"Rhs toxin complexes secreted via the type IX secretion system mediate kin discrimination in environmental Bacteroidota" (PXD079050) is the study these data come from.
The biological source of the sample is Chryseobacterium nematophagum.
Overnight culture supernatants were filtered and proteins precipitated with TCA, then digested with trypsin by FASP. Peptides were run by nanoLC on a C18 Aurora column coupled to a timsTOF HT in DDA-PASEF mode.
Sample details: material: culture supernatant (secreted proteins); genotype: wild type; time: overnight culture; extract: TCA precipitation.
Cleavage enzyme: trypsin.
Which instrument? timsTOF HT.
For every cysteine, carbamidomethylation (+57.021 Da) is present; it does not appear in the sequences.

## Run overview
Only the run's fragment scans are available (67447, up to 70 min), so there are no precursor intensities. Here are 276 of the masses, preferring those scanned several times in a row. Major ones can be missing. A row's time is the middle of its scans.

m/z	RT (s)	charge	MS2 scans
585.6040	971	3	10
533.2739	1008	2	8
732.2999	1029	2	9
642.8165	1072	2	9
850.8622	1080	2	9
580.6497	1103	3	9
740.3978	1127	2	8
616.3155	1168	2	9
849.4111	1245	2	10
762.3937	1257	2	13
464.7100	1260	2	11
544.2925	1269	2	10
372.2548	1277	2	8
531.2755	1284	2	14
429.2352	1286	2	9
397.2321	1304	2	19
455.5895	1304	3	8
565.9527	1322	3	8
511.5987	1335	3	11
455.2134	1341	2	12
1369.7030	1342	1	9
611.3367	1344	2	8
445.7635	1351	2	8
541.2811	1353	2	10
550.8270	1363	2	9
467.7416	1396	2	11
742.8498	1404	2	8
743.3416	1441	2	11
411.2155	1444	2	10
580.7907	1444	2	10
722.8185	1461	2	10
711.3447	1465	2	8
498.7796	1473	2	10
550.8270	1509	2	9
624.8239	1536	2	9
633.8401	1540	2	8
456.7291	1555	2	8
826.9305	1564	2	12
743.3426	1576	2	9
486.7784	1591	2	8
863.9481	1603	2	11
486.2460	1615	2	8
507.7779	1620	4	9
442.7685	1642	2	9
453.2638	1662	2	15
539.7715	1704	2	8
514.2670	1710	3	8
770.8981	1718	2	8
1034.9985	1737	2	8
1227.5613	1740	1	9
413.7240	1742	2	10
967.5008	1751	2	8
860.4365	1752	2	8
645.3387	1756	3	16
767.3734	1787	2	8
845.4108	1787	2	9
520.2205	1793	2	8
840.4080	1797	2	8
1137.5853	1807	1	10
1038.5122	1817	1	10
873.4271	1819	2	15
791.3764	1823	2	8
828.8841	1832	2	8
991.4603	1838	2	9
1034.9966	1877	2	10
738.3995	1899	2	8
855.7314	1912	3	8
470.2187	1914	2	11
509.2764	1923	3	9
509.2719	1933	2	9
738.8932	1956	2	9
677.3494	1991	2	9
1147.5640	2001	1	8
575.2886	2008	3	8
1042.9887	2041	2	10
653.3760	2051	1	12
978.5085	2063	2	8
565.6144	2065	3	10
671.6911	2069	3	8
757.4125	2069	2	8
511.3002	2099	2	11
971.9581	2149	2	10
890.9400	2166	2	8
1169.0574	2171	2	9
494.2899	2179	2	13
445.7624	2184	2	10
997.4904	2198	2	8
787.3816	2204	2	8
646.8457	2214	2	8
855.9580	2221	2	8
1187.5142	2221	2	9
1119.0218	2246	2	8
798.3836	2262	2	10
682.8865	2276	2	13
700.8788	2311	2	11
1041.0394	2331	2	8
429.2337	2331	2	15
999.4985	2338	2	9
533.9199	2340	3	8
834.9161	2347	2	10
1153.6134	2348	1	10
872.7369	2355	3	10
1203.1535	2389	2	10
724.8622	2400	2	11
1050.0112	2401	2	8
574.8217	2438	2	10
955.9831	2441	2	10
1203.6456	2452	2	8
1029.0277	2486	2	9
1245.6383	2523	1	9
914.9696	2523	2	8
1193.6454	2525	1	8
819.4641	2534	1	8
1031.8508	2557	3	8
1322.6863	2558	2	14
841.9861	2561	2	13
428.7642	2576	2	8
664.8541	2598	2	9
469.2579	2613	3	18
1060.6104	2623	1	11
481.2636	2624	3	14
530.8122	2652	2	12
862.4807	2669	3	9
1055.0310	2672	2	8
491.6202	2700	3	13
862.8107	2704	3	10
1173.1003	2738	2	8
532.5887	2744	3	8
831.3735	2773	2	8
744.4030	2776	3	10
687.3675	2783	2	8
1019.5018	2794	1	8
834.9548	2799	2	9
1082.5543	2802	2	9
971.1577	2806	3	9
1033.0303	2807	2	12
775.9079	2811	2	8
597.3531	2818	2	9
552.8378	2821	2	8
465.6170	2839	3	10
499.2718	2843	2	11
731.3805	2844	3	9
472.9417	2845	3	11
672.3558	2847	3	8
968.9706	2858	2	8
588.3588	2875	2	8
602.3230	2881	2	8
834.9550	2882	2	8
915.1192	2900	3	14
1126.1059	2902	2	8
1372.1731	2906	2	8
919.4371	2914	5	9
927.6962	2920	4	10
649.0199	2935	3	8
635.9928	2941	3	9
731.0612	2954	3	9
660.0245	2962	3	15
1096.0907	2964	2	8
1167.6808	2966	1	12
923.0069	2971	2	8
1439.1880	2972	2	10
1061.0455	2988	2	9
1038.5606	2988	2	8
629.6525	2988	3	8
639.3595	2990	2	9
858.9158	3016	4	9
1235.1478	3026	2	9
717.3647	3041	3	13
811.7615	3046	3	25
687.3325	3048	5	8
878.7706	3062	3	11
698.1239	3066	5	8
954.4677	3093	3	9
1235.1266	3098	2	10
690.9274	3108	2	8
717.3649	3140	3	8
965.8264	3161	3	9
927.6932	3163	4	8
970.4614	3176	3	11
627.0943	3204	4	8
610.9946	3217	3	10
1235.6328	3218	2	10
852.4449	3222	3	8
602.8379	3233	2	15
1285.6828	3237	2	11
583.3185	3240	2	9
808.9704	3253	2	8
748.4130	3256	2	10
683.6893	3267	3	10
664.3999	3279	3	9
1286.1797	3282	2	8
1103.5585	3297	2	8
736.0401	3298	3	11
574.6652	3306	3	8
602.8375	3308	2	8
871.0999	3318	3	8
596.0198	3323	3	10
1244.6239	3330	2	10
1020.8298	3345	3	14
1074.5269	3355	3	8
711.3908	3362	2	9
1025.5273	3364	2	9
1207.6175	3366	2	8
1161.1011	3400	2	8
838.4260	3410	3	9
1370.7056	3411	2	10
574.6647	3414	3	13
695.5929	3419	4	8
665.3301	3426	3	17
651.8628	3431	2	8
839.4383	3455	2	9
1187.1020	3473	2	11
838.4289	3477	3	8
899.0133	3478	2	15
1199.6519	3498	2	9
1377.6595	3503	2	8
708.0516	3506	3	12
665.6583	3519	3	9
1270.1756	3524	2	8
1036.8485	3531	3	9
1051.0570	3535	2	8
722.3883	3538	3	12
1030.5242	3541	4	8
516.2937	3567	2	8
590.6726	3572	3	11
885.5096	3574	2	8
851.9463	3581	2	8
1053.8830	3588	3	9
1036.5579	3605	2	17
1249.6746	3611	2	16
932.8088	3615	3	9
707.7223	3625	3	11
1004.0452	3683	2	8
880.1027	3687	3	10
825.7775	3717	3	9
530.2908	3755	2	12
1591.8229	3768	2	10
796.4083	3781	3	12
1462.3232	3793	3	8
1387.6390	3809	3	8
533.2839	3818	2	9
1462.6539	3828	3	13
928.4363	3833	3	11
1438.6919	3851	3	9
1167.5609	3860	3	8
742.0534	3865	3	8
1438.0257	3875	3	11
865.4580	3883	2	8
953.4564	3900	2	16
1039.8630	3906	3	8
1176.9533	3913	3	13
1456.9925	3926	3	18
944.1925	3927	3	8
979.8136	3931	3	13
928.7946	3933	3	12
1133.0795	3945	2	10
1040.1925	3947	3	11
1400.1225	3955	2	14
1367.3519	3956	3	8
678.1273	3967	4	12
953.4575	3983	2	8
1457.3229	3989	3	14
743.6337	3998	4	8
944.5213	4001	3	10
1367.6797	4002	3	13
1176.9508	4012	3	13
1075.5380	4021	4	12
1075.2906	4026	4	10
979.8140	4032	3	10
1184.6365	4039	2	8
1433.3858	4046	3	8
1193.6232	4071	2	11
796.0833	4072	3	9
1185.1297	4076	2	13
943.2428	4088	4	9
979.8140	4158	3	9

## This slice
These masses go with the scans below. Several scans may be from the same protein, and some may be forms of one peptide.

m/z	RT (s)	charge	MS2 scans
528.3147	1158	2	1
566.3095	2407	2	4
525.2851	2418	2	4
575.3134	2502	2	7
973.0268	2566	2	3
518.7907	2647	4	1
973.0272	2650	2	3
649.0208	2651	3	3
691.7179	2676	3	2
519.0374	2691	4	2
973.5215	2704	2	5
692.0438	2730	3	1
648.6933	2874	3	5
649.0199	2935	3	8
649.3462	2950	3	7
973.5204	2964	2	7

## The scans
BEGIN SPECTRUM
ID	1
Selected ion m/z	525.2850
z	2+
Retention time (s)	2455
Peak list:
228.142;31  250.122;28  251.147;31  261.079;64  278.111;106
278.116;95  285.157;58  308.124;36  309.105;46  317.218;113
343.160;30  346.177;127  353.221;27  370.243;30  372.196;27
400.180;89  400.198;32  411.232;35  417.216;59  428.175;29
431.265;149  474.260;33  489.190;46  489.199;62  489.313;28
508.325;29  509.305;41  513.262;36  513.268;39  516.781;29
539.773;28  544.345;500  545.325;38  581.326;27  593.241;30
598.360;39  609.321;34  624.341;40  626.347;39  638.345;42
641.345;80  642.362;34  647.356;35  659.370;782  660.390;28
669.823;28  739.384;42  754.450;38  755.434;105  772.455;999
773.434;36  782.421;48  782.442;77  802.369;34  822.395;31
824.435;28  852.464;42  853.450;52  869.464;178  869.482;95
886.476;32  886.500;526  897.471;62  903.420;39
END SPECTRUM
Interpretation: YNLDINGLK (0.99)
Protein: T9SS C-terminal target domain-containing protein (D1632_11050, A0A3M7LD22)
Peak labels:
- 250.122: a2
- 278.116: b2
- 285.157: ING internal
- 317.218: y3
- 343.160: NLD internal
- 400.180: DING internal
- 431.265: y4
- 489.199: b4-NH3
- 544.345: y5
- 659.370: y6
- 754.450: y7-H2O
- 755.434: y7-NH3
- 772.455: y7
- 869.464: y8-NH3
- 886.500: y8

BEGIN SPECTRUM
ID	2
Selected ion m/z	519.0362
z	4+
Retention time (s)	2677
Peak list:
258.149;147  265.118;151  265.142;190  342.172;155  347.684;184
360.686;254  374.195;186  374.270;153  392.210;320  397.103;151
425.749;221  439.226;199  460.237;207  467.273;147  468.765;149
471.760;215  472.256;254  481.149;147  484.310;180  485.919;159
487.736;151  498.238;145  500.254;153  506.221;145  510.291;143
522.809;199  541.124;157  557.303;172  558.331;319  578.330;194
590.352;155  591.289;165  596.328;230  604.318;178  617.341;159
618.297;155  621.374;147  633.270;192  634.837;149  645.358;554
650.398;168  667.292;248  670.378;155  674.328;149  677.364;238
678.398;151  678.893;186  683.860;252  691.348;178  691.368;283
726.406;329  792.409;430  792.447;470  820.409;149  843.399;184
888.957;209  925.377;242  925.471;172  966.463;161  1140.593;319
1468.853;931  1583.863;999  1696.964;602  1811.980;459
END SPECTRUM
Interpretation: VYNLDINGLKNALSN[Deamidated]APKK (0.45) / something else (0.55)
Protein: T9SS C-terminal target domain-containing protein (D1632_11050, A0A3M7LD22), if the peptide is right
Peak labels:
- 472.256: y9++
- 557.303: b10-NH3++
- 558.331: y5
- 621.374: y12++
- 645.358: y6
- 678.398: y13++
- 726.406: y14-NH3++
- 792.447: y15++
- 1468.853: y14
- 1583.863: y15
- 1696.964: y16

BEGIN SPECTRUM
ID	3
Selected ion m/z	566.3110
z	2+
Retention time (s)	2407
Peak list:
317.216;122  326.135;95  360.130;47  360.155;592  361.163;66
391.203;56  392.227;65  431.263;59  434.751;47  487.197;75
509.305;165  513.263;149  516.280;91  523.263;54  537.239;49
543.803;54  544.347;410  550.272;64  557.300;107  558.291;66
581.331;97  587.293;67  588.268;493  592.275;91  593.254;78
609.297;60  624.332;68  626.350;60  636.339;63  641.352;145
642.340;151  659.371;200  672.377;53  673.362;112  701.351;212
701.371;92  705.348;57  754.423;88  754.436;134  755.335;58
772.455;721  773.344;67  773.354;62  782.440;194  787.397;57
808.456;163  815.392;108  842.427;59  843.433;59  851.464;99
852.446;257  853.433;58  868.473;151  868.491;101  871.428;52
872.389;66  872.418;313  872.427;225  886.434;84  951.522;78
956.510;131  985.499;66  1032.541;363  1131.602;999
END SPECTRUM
Against scan 1, this peptide measures about 82.05 Da heavier. Shared peaks include that scan's y3, y4, y5, y6 and y7.
Interpretation: VYN[Ammonia-loss]LDINGLK (0.75) / something else (0.25)
Protein: T9SS C-terminal target domain-containing protein (D1632_11050, A0A3M7LD22), if the peptide is right
Peak labels:
- 317.216: y3
- 326.135: N[Ammonia-loss]LD internal
- 360.155: b3
- 431.263: y4
- 544.347: y5
- 557.300: precursor-H2O++
- 588.268: b5
- 641.352: y6-H2O
- 642.340: y6-NH3
- 659.371: y6
- 701.351: b6
- 754.436: y7-H2O
- 772.455: y7
- 787.397: a7
- 815.392: b7
- 851.464: y8-H2O
- 852.446: y8-NH3
- 872.418: b8
- 985.499: b9
- 1032.541: y9
- 1131.602: precursor

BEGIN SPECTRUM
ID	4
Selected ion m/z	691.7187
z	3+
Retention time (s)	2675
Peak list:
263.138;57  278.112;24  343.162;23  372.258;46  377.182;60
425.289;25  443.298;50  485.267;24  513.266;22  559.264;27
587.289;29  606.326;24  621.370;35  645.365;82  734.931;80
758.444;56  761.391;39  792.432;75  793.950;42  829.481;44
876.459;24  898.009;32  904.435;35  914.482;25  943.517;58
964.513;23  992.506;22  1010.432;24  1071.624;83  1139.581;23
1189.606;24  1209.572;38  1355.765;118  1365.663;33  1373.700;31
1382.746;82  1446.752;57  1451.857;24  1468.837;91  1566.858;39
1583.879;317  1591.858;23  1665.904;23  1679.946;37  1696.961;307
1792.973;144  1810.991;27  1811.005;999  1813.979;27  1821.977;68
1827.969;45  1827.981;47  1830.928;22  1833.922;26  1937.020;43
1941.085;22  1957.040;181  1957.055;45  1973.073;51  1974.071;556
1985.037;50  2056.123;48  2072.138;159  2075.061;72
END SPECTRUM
Interpretation: VYNLDINGLKNALSN[Deamidated]APKK (0.98)
Protein: T9SS C-terminal target domain-containing protein (D1632_11050, A0A3M7LD22)
Peak labels:
- 263.138: b2
- 278.112: YN internal
- 343.162: NLD internal
- 372.258: y3
- 377.182: b3
- 425.289: y4-H2O
- 443.298: y4
- 587.289: b5-H2O
- 621.370: y12++
- 645.365: y6
- 734.931: y14++
- 758.444: y7
- 792.432: y15++
- 829.481: y8
- 943.517: y9
- 1071.624: y10
- 1355.765: y13
- 1468.837: y14
- 1566.858: y15-NH3
- 1583.879: y15
- 1679.946: y16-NH3
- 1696.961: y16
- 1792.973: y17-H2O
- 1811.005: y17
- 1957.040: y18-NH3
- 1974.071: y18

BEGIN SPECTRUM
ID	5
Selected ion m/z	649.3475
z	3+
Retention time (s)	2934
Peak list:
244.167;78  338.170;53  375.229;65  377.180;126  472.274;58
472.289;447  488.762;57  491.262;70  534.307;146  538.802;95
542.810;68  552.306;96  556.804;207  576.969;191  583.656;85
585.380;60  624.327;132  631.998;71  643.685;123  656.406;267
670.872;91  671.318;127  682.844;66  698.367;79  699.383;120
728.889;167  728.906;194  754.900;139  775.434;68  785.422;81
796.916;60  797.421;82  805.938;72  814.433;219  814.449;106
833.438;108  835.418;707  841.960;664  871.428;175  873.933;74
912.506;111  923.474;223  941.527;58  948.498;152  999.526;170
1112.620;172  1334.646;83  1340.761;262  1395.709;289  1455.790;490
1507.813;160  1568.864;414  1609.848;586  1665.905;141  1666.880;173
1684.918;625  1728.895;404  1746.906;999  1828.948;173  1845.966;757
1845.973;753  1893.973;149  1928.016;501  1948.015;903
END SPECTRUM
Interpretation: VYNLDIN[Deamidated]GLKNALSNAPK picked at isotope +1 (0.30) / something else (0.70)
Protein: T9SS C-terminal target domain-containing protein (D1632_11050, A0A3M7LD22), if the peptide is right
Peak labels:
- 244.167: y2
- 377.180: b3
- 670.872: y13++
- 797.421: y8-NH3
- 814.449: y8
- 833.438: y16-NH3++
- 841.960: y16++
- 923.474: y17++
- 1112.620: y11
- 1340.761: y13
- 1455.790: y14
- 1568.864: y15
- 1665.905: y16-NH3
- 1828.948: y17-NH3
- 1845.973: y17

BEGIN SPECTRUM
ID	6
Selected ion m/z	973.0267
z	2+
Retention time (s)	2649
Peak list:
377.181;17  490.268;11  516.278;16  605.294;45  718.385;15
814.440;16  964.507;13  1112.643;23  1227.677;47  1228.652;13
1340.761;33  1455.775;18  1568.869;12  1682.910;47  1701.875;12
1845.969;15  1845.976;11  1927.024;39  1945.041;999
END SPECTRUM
Relative to scan 4, this peptide measures about 128.10 Da lighter. The peaks in common include scan 4's b3. Moved by the same mass: scan 4's y13 to 1227.677 (y12 here), y14 to 1340.761 (y13 here), y15 to 1455.775 (y14 here), y16 to 1568.869 (y15 here), y17 to 1682.910 (y16 here).
Interpretation: VYNLDIN[Deamidated]GLKNALSNAPK (0.99)
Protein: T9SS C-terminal target domain-containing protein (D1632_11050, A0A3M7LD22)
Peak labels:
- 377.181: b3
- 490.268: b4
- 516.278: y5
- 605.294: b5
- 718.385: b6
- 814.440: y8
- 964.507: precursor-NH3++
- 1112.643: y11
- 1227.677: y12
- 1340.761: y13
- 1455.775: y14
- 1568.869: y15
- 1682.910: y16
- 1701.875: b16
- 1845.969: y17
- 1945.041: precursor

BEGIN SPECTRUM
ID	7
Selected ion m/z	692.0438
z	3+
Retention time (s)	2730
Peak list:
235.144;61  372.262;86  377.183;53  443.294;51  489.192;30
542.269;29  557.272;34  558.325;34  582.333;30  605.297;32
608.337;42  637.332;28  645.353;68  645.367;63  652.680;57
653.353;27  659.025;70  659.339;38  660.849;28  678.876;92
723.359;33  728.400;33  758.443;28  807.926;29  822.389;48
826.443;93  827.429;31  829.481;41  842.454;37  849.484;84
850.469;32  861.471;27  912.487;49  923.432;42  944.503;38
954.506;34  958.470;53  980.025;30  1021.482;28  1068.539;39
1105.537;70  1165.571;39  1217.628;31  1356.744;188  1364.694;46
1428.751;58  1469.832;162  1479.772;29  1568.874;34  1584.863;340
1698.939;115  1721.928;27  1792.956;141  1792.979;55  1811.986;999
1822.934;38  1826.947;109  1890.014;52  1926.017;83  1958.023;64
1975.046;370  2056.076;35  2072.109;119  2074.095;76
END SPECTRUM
Relative to scan 4, this peptide measures about 0.98 Da heavier. Shared peaks include that scan's b3, y3, y4, y6, y7 and y8. Shifted by that mass: that scan's y9 to 944.503, y13 to 1356.744, y14 to 1469.832, y15 to 1584.863, y17 to 1811.986.
Interpretation: VYNLDINGLKN[Deamidated]ALSN[Deamidated]APKK (0.80) / VYNLDIN[Deamidated]GLKNALSN[Deamidated]APKK (0.20)
Protein: T9SS C-terminal target domain-containing protein (D1632_11050, A0A3M7LD22)
Peak labels for the first candidate:
- 235.144: a2
- 372.262: y3
- 377.183: b3
- 443.294: y4
- 558.325: y5
- 605.297: b5
- 645.353: y6
- 659.025: y18+++
- 678.876: y13++
- 758.443: y7
- 829.481: y8
- 849.484: y16++
- 944.503: y9
- 1356.744: y13
- 1469.832: y14
- 1584.863: y15
- 1811.986: y17
- 1958.023: y18-NH3
- 1975.046: y18

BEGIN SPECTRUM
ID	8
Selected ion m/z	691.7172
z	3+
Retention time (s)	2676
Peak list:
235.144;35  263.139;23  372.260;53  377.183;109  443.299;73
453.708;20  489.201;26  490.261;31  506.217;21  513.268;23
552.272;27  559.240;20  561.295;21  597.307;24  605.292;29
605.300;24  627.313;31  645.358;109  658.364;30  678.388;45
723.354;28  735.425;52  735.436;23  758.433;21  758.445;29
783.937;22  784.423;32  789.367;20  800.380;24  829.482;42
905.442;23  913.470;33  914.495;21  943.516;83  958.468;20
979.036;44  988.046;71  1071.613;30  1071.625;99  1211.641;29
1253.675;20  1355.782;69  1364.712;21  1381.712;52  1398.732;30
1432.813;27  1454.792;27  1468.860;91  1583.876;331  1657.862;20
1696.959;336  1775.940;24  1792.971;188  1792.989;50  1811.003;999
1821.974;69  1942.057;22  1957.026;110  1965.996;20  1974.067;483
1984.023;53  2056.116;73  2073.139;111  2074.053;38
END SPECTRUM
Same precursor as scan 4 and at about the same time. Shared peaks include scan 4's y9, y10, y13, y14, y15, y16, y17 and y18.
Interpretation: VYNLDINGLKNALSN[Deamidated]APKK (0.98)
Protein: T9SS C-terminal target domain-containing protein (D1632_11050, A0A3M7LD22)
Peak labels:
- 235.144: a2
- 263.139: b2
- 372.260: y3
- 377.183: b3
- 443.299: y4
- 490.261: b4
- 605.292: b5
- 645.358: y6
- 658.364: b12++
- 678.388: y13++
- 758.445: y7
- 783.937: y15-NH3++
- 829.482: y8
- 943.516: y9
- 979.036: y18-NH3++
- 1071.613: y10
- 1355.782: y13
- 1468.860: y14
- 1583.876: y15
- 1696.959: y16
- 1792.989: y17-H2O
- 1811.003: y17
- 1957.026: y18-NH3
- 1974.067: y18
- 2073.139: precursor

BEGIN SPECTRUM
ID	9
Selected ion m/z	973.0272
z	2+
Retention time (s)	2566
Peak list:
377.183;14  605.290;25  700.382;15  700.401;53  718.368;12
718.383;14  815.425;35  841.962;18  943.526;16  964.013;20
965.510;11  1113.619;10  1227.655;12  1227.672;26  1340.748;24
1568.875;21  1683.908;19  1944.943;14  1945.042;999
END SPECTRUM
Same precursor as scan 6. A modification may sit on another residue here, which would move the fragments between the two sites. The peaks in common include scan 6's b3, b5, b6, y12, y13 and y15.
Interpretation: VYNLDINGLKN[Deamidated]ALSNAPK (0.90)
Protein: T9SS C-terminal target domain-containing protein (D1632_11050, A0A3M7LD22)
Peak labels:
- 377.183: b3
- 605.290: b5
- 700.401: y7
- 718.383: b6
- 815.425: y8
- 841.962: y16++
- 943.526: y9
- 964.013: precursor-H2O++
- 1113.619: y11
- 1227.655: b11-H2O
- 1227.672: y12
- 1340.748: y13
- 1568.875: y15
- 1945.042: precursor

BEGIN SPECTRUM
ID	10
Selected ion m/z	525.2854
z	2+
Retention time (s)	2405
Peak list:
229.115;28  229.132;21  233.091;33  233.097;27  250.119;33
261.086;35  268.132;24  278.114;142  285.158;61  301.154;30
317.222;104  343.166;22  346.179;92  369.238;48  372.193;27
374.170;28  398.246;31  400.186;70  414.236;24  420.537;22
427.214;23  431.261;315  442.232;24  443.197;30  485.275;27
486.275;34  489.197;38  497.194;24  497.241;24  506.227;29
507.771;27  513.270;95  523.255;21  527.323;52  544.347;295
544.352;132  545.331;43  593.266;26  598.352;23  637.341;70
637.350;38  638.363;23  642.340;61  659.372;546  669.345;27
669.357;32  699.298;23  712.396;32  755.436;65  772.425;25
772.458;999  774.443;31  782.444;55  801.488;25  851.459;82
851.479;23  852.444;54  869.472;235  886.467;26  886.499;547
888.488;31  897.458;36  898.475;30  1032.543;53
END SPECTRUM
Same precursor as scan 1. Shared peaks include scan 1's b2, y3, y4, y5, y6, y7 and y8.
Interpretation: YNLDINGLK (0.99)
Protein: T9SS C-terminal target domain-containing protein (D1632_11050, A0A3M7LD22)
Peak labels:
- 250.119: a2
- 261.086: b2-NH3
- 278.114: b2
- 285.158: ING internal
- 317.222: y3
- 374.170: b3-NH3
- 400.186: DING internal
- 414.236: y4-NH3
- 431.261: y4
- 489.197: b4-NH3
- 506.227: b4
- 527.323: y5-NH3
- 544.347: y5
- 642.340: y6-NH3
- 659.372: y6
- 755.436: y7-NH3
- 772.458: y7
- 869.472: y8-NH3
- 886.499: y8

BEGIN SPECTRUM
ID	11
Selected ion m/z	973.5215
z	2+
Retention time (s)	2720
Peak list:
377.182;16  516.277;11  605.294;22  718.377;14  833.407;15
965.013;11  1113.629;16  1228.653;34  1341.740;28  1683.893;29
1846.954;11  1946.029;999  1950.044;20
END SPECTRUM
Relative to scan 9, the neutral mass is about 0.99 Da heavier. Shared peaks include that scan's b3, b5, b6 and y11. Moved by the same mass: scan 9's y12 to 1228.653, y13 to 1341.740.
Interpretation: VYNLDIN[Deamidated]GLKN[Deamidated]ALSNAPK (0.85) / VYNLDIN[Deamidated]GLKNALSN[Deamidated]APK (0.05)
Protein: T9SS C-terminal target domain-containing protein (D1632_11050, A0A3M7LD22)
Peak labels for the first candidate:
- 377.182: b3
- 516.277: y5
- 605.294: b5
- 718.377: b6
- 833.407: b7
- 1113.629: y11
- 1228.653: y12
- 1341.740: y13
- 1683.893: y16
- 1846.954: y17
- 1946.029: precursor

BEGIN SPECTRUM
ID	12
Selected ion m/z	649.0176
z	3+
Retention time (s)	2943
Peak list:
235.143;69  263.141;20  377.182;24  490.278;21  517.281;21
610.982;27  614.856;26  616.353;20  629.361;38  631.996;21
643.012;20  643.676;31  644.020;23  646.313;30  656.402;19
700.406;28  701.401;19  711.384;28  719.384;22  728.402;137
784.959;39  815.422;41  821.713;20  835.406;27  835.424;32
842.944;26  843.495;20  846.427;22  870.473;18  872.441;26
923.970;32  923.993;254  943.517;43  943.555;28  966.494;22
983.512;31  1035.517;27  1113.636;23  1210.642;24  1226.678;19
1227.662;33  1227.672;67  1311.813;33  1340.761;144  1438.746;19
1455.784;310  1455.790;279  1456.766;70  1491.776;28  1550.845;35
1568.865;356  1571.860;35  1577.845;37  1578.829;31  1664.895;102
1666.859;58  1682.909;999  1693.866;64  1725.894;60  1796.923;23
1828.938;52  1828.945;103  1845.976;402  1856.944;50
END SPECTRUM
Same neutral mass as scan 6, at another charge, but 5 min later. A modification may sit on another residue here, which would move the fragments between the two sites. Recurring here: scan 6's b3, y12, y13, y14, y15, y16 and y17.
Interpretation: VYNLDINGLKN[Deamidated]ALSNAPK (0.98)
Protein: T9SS C-terminal target domain-containing protein (D1632_11050, A0A3M7LD22)
Peak labels:
- 235.143: a2
- 263.141: b2
- 377.182: b3
- 629.361: y6
- 643.012: precursor-H2O+++
- 700.406: y7
- 719.384: y14-H2O++
- 728.402: y14++
- 815.422: y8
- 842.944: b16-NH3++
- 943.517: y9
- 1113.636: y11
- 1210.642: y12-NH3
- 1227.672: y12
- 1340.761: y13
- 1438.746: y14-NH3
- 1455.784: y14
- 1550.845: y15-H2O
- 1568.865: y15
- 1664.895: y16-H2O
- 1682.909: y16
- 1828.945: y17-NH3
- 1845.976: y17

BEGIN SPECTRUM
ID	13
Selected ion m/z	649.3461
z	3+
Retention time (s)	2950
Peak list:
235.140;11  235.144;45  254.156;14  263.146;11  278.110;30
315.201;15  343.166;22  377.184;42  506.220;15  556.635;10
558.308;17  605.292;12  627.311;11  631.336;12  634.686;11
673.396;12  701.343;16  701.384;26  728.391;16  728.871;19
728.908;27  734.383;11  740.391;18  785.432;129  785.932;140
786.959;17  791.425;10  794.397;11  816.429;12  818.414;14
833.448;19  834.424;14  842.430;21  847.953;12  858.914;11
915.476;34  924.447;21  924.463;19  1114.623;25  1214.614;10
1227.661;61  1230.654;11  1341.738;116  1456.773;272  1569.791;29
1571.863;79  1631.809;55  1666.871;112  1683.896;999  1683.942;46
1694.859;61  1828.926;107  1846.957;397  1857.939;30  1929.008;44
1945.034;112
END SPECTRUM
Interpretation: VYNLDINGLKN[Deamidated]ALSN[Deamidated]APK (0.45) / VYNLDIN[Deamidated]GLKNALSN[Deamidated]APK (0.35) / something else (0.20)
Protein: T9SS C-terminal target domain-containing protein (D1632_11050, A0A3M7LD22)
Peak labels for the first candidate:
- 235.144: a2
- 315.201: y3
- 377.184: b3
- 605.292: b5
- 701.343: b6-NH3
- 701.384: y7
- 728.871: y14++
- 785.432: y15++
- 785.932: y15++ isotope
- 816.429: b15++
- 833.448: y16-H2O++
- 915.476: y17-NH3++
- 1114.623: y11
- 1227.661: b11-H2O
- 1341.738: y13
- 1456.773: y14
- 1631.809: b15
- 1666.871: y16-NH3
- 1683.896: y16
- 1828.926: y17-H2O
- 1846.957: y17

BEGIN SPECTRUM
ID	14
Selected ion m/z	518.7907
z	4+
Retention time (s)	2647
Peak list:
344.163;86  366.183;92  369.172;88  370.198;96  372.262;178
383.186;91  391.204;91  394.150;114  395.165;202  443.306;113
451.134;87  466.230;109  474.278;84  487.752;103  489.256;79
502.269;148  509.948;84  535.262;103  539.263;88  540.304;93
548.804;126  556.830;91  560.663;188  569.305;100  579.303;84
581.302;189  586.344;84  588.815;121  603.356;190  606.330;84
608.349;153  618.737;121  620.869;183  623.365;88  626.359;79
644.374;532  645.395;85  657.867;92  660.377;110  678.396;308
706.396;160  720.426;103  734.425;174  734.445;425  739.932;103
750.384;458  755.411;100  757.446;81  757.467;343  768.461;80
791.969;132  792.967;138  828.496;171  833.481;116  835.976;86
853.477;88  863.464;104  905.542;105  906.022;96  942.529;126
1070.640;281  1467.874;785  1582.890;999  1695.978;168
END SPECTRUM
Relative to scan 8, this peptide measures about 1.00 Da lighter. Shared peaks include that scan's y3 and y4. Moved by the same mass: scan 8's y6 to 644.374, y8 to 828.496, y9 to 942.529, y10 to 1070.640, y14 to 1467.874.
Interpretation: VYNLDINGLKNALSNAPKK (0.99)
Protein: T9SS C-terminal target domain-containing protein (D1632_11050, A0A3M7LD22)
Peak labels:
- 372.262: y3
- 443.306: y4
- 540.304: y5-NH3
- 620.869: y12++
- 626.359: y6-H2O
- 644.374: y6
- 706.396: b13-NH3++
- 734.445: y14++
- 757.467: y7
- 828.496: y8
- 942.529: y9
- 1070.640: y10
- 1467.874: y14
- 1582.890: y15
- 1695.978: y16

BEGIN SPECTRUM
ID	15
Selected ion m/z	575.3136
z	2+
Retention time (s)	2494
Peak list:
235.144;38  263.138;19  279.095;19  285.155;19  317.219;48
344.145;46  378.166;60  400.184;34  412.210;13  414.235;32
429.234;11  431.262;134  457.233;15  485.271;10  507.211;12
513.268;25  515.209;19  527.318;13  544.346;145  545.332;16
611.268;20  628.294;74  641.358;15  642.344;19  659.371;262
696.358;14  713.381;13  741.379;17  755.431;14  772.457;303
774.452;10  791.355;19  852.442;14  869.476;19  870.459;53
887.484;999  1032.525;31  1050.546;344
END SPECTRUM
Compared with scan 12, the neutral mass is about 795.42 Da lighter. Shared peaks include that scan's b2. Shifted by that mass: that scan's y16 to 887.484 (y8 here), y17 to 1050.546 (y9 here).
Interpretation: VYN[Deamidated]LDINGLK (0.99)
Protein: T9SS C-terminal target domain-containing protein (D1632_11050, A0A3M7LD22)
Peak labels:
- 235.144: a2
- 263.138: b2
- 285.155: ING internal
- 317.219: y3
- 344.145: N[Deamidated]LD internal
- 378.166: b3
- 400.184: DING internal
- 414.235: y4-NH3
- 431.262: y4
- 457.233: N[Deamidated]LDI internal
- 507.211: YN[Deamidated]LD internal
- 527.318: y5-NH3
- 544.346: y5
- 641.358: y6-H2O
- 642.344: y6-NH3
- 659.371: y6
- 755.431: y7-NH3
- 772.457: y7
- 869.476: y8-H2O
- 870.459: y8-NH3
- 887.484: y8
- 1050.546: y9

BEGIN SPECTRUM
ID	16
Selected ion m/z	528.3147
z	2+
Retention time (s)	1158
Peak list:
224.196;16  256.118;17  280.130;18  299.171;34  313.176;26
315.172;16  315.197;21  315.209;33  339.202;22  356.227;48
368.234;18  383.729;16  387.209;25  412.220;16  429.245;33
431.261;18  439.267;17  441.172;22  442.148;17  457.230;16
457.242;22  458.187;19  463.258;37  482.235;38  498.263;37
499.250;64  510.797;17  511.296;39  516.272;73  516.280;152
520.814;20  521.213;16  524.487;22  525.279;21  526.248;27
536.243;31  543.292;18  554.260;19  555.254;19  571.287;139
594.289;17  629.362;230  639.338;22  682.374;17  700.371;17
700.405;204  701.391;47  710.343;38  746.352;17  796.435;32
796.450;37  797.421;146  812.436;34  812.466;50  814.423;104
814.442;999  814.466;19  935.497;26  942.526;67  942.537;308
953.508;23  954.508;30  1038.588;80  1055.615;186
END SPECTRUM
Compared with scan 6, the neutral mass is about 889.42 Da lighter. Recurring here: that scan's y5 and y8. Shifted by that mass: that scan's b16 to 812.466 (b8 here).
Interpretation: LKNALSNAPK (0.99)
Protein: T9SS C-terminal target domain-containing protein (D1632_11050, A0A3M7LD22)
Peak labels:
- 299.171: NAL internal
- 315.197: y3
- 339.202: b3-NH3
- 356.227: b3
- 412.220: y4-NH3
- 429.245: y4
- 463.258: y9-NH3++
- 498.263: y5-H2O
- 499.250: y5-NH3
- 516.280: y5
- 629.362: y6
- 700.405: y7
- 796.435: y8-H2O
- 797.421: y8-NH3
- 812.466: b8
- 814.442: y8
- 942.537: y9
- 1055.615: precursor

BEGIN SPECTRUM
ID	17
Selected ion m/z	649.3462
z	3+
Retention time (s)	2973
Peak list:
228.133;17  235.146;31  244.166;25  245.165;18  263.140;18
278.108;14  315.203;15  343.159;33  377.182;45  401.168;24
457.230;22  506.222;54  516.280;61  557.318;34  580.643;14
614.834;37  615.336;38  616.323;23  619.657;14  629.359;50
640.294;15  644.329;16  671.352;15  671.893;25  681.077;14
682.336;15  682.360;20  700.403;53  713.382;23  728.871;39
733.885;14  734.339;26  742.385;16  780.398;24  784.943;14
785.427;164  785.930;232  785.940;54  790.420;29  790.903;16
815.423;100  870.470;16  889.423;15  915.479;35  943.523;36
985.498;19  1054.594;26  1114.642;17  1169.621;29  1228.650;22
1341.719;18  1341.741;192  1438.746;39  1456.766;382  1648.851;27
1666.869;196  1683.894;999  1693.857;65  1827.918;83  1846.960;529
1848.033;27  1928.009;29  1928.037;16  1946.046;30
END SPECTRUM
Same neutral mass as scan 11, in a different charge state, but 4 min later. Shared peaks include that scan's b3, y5, y12, y13, y16 and y17.
Interpretation: VYNLDIN[Deamidated]GLKN[Deamidated]ALSNAPK (0.99)
Protein: T9SS C-terminal target domain-containing protein (D1632_11050, A0A3M7LD22)
Peak labels:
- 228.133: NL internal
- 235.146: a2
- 244.166: y2
- 263.140: b2
- 315.203: y3
- 343.159: NLD internal
- 377.182: b3
- 401.168: DIN[Deamidated]G internal
- 457.230: LDIN[Deamidated] internal
- 506.222: YNLD internal
- 516.280: y5
- 557.318: y11++
- 614.834: y12++
- 615.336: y12++ isotope
- 616.323: y17+++
- 629.359: y6
- 700.403: y7
- 785.427: y15++
- 785.930: y15++ isotope
- 815.423: y8
- 943.523: y9
- 985.498: b9-H2O
- 1228.650: y12
- 1341.741: y13
- 1438.746: y14-H2O
- 1456.766: y14
- 1666.869: y16-NH3
- 1683.894: y16
- 1846.960: y17

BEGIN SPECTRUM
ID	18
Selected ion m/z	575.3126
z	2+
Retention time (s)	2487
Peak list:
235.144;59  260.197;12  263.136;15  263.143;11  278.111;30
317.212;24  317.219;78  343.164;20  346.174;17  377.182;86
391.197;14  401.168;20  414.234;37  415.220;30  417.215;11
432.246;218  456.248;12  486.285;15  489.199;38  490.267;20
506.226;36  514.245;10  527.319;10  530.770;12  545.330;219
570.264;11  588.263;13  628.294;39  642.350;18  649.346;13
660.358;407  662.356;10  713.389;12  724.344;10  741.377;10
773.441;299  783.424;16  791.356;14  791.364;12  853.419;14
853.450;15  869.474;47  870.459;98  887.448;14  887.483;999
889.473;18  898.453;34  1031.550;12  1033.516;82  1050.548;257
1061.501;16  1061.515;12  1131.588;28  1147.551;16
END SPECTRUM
Same precursor as scan 15 and at about the same time. A modification may sit on another residue here, which would move the fragments between the two sites. The peaks in common include scan 15's y3, y8 and y9.
Interpretation: VYNLDIN[Deamidated]GLK (0.99)
Protein: T9SS C-terminal target domain-containing protein (D1632_11050, A0A3M7LD22)
Peak labels:
- 235.144: a2
- 260.197: y2
- 278.111: YN internal
- 317.219: y3
- 343.164: NLD internal
- 377.182: b3
- 391.197: YNL internal
- 401.168: DIN[Deamidated]G internal
- 414.234: y4-H2O
- 415.220: y4-NH3
- 432.246: y4
- 456.248: NLDI internal
- 490.267: b4
- 506.226: YNLD internal
- 545.330: y5
- 588.263: b5-NH3
- 642.350: y6-H2O
- 660.358: y6
- 773.441: y7
- 869.474: y8-H2O
- 870.459: y8-NH3
- 887.483: y8
- 1033.516: y9-NH3
- 1050.548: y9

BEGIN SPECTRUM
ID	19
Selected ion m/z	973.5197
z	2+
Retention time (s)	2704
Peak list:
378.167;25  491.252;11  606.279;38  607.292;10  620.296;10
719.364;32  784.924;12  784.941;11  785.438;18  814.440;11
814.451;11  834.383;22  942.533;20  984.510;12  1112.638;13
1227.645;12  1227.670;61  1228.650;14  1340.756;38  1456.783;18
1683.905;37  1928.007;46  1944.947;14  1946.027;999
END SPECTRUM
Compared with scan 9, the neutral mass is about 0.98 Da heavier. The peaks in common include that scan's y12 and y13. Moved by the same mass: scan 9's b3 to 378.167, b5 to 606.279, b6 to 719.364.
Interpretation: VYN[Deamidated]LDIN[Deamidated]GLKNALSNAPK (0.90)
Protein: T9SS C-terminal target domain-containing protein (D1632_11050, A0A3M7LD22)
Peak labels:
- 378.167: b3
- 491.252: b4
- 606.279: b5
- 719.364: b6
- 784.941: y15++
- 785.438: y15++ isotope
- 814.440: y8
- 834.383: b7
- 942.533: y9
- 1112.638: y11
- 1227.670: y12
- 1340.756: y13
- 1683.905: y16
- 1946.027: precursor

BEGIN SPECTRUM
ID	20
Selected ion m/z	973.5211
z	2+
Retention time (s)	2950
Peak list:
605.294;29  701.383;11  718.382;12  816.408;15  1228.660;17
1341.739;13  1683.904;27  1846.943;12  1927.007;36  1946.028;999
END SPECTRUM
Same precursor as scan 11, but 4 min later. A modification may sit on another residue here, which would move the fragments between the two sites. Recurring here: that scan's b5, b6, y12, y13, y16 and y17.
Interpretation: VYNLDINGLKN[Deamidated]ALSN[Deamidated]APK (0.65) / VYNLDIN[Deamidated]GLKNALSN[Deamidated]APK (0.20) / something else (0.15)
Protein: T9SS C-terminal target domain-containing protein (D1632_11050, A0A3M7LD22)
Peak labels for the first candidate:
- 605.294: b5
- 701.383: y7
- 718.382: b6
- 816.408: y8
- 1228.660: y12
- 1341.739: y13
- 1683.904: y16
- 1846.943: y17
- 1946.028: precursor

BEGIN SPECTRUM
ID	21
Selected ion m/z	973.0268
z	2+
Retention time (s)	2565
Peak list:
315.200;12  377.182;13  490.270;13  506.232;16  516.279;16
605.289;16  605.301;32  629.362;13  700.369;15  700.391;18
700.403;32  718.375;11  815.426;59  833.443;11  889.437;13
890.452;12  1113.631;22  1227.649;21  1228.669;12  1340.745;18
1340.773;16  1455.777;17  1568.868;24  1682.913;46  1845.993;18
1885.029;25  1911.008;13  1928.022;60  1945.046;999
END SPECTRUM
Same precursor as scan 6. A modification may sit on another residue here, which would move the fragments between the two sites. The peaks in common include scan 6's b5, b6, y5, y13, y14, y15, y16 and y17.
Interpretation: VYNLDINGLKN[Deamidated]ALSNAPK (0.98)
Protein: T9SS C-terminal target domain-containing protein (D1632_11050, A0A3M7LD22)
Peak labels:
- 315.200: y3
- 377.182: b3
- 490.270: b4
- 516.279: y5
- 605.289: b5
- 629.362: y6
- 700.369: b6-H2O
- 700.403: y7
- 718.375: b6
- 815.426: y8
- 833.443: y16-NH3++
- 889.437: b8
- 1113.631: y11
- 1227.649: y12
- 1340.745: y13
- 1455.777: y14
- 1568.868: y15
- 1682.913: y16
- 1845.993: y17
- 1945.046: precursor

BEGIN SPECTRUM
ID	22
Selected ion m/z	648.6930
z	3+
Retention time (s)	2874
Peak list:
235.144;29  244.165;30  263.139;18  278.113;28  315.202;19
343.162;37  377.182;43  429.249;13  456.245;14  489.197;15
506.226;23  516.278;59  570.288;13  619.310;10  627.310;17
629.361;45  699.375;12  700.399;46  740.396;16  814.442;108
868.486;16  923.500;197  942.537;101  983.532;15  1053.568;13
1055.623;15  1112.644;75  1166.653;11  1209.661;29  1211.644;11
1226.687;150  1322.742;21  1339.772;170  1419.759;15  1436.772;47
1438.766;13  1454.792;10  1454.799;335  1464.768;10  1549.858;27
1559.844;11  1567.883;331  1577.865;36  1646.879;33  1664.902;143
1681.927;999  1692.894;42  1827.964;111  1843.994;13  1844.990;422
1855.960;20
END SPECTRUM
Compared with scan 12, the neutral mass is about 0.97 Da lighter. The peaks in common include scan 12's b2, b3, y6 and y7. Moved by the same mass: that scan's y8 to 814.442, y9 to 942.537, y11 to 1112.644, y12 to 1226.687, y13 to 1339.772.
Interpretation: VYNLDINGLKNALSNAPK (0.99)
Protein: T9SS C-terminal target domain-containing protein (D1632_11050, A0A3M7LD22)
Peak labels:
- 235.144: a2
- 244.165: y2
- 263.139: b2
- 278.113: YN internal
- 315.202: y3
- 343.162: NLD internal
- 377.182: b3
- 429.249: y4
- 456.245: NLDI internal
- 506.226: YNLD internal
- 516.278: y5
- 629.361: y6
- 700.399: y7
- 814.442: y8
- 942.537: y9
- 1055.623: y10
- 1112.644: y11
- 1209.661: y12-NH3
- 1226.687: y12
- 1322.742: y13-NH3
- 1339.772: y13
- 1454.799: y14
- 1549.858: y15-H2O
- 1567.883: y15
- 1664.902: y16-NH3
- 1681.927: y16
- 1827.964: y17-NH3
- 1844.990: y17

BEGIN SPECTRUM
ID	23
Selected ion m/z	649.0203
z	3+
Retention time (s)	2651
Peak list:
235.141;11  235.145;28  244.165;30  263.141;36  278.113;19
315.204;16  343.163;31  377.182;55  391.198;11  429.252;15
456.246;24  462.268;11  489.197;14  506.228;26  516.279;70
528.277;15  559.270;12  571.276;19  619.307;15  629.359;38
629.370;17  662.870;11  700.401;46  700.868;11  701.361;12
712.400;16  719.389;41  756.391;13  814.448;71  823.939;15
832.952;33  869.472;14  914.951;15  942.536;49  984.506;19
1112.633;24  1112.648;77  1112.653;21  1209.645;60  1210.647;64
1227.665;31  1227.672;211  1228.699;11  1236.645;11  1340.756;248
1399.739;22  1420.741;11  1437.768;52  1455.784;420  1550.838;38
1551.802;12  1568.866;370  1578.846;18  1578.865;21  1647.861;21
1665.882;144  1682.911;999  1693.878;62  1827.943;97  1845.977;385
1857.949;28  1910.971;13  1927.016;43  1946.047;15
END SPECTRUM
Same neutral mass as scan 21, at another charge. A modification may sit on another residue here, which would move the fragments between the two sites. The peaks in common include scan 21's y6, y7, y12, y13, y14, y15, y16 and y17.
Interpretation: VYNLDIN[Deamidated]GLKNALSNAPK (0.99)
Protein: T9SS C-terminal target domain-containing protein (D1632_11050, A0A3M7LD22)
Peak labels:
- 235.145: a2
- 244.165: y2
- 263.141: b2
- 278.113: YN internal
- 315.204: y3
- 343.163: NLD internal
- 377.182: b3
- 391.198: YNL internal
- 456.246: NLDI internal
- 506.228: YNLD internal
- 516.279: y5
- 629.359: y6
- 700.401: y7
- 719.389: y14-H2O++
- 814.448: y8
- 832.952: y16-H2O++
- 942.536: y9
- 1112.648: y11
- 1210.647: y12-NH3
- 1227.672: y12
- 1340.756: y13
- 1437.768: y14-H2O
- 1455.784: y14
- 1568.866: y15
- 1665.882: y16-NH3
- 1682.911: y16
- 1845.977: y17

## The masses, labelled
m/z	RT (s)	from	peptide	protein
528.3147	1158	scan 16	LKNALSNAPK	T9SS C-terminal target domain-containing protein (A0A3M7LD22)
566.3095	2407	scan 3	VYN[Ammonia-loss]LDINGLK (uncertain)	T9SS C-terminal target domain-containing protein (A0A3M7LD22), if the peptide is right
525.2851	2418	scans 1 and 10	YNLDINGLK	T9SS C-terminal target domain-containing protein (A0A3M7LD22)
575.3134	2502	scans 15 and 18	VYN[Deamidated]LDINGLK	T9SS C-terminal target domain-containing protein (A0A3M7LD22)
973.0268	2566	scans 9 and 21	VYNLDINGLKN[Deamidated]ALSNAPK	T9SS C-terminal target domain-containing protein (A0A3M7LD22)
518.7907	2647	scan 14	VYNLDINGLKNALSNAPKK	T9SS C-terminal target domain-containing protein (A0A3M7LD22)
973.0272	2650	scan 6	VYNLDIN[Deamidated]GLKNALSNAPK	T9SS C-terminal target domain-containing protein (A0A3M7LD22)
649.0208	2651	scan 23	VYNLDIN[Deamidated]GLKNALSNAPK	T9SS C-terminal target domain-containing protein (A0A3M7LD22)
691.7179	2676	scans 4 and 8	VYNLDINGLKNALSN[Deamidated]APKK	T9SS C-terminal target domain-containing protein (A0A3M7LD22)
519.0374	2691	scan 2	VYNLDINGLKNALSN[Deamidated]APKK (only a guess)	T9SS C-terminal target domain-containing protein (A0A3M7LD22), if the peptide is right
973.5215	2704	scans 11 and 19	VYN[Deamidated]LDIN[Deamidated]GLKNALSNAPK	T9SS C-terminal target domain-containing protein (A0A3M7LD22)
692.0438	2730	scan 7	VYNLDINGLKN[Deamidated]ALSN[Deamidated]APKK (site uncertain)	T9SS C-terminal target domain-containing protein (A0A3M7LD22)
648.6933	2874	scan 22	VYNLDINGLKNALSNAPK	T9SS C-terminal target domain-containing protein (A0A3M7LD22)
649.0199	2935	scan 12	VYNLDINGLKN[Deamidated]ALSNAPK	T9SS C-terminal target domain-containing protein (A0A3M7LD22)
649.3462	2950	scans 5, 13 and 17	VYNLDIN[Deamidated]GLKN[Deamidated]ALSNAPK	T9SS C-terminal target domain-containing protein (A0A3M7LD22)
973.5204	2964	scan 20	VYNLDINGLKN[Deamidated]ALSN[Deamidated]APK (site uncertain)	T9SS C-terminal target domain-containing protein (A0A3M7LD22)

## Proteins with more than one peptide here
- Scans 1, 4, 6, 7, 8, 9, 10, 11, 12, 13, 14, 15, 16, 17, 18, 19, 20, 21, 22 and 23: 5 peptides of T9SS C-terminal target domain-containing protein (D1632_11050, A0A3M7LD22). These scans cover residues 48-66 of its 975 residues. Scans 2, 3 and 5 may belong here too.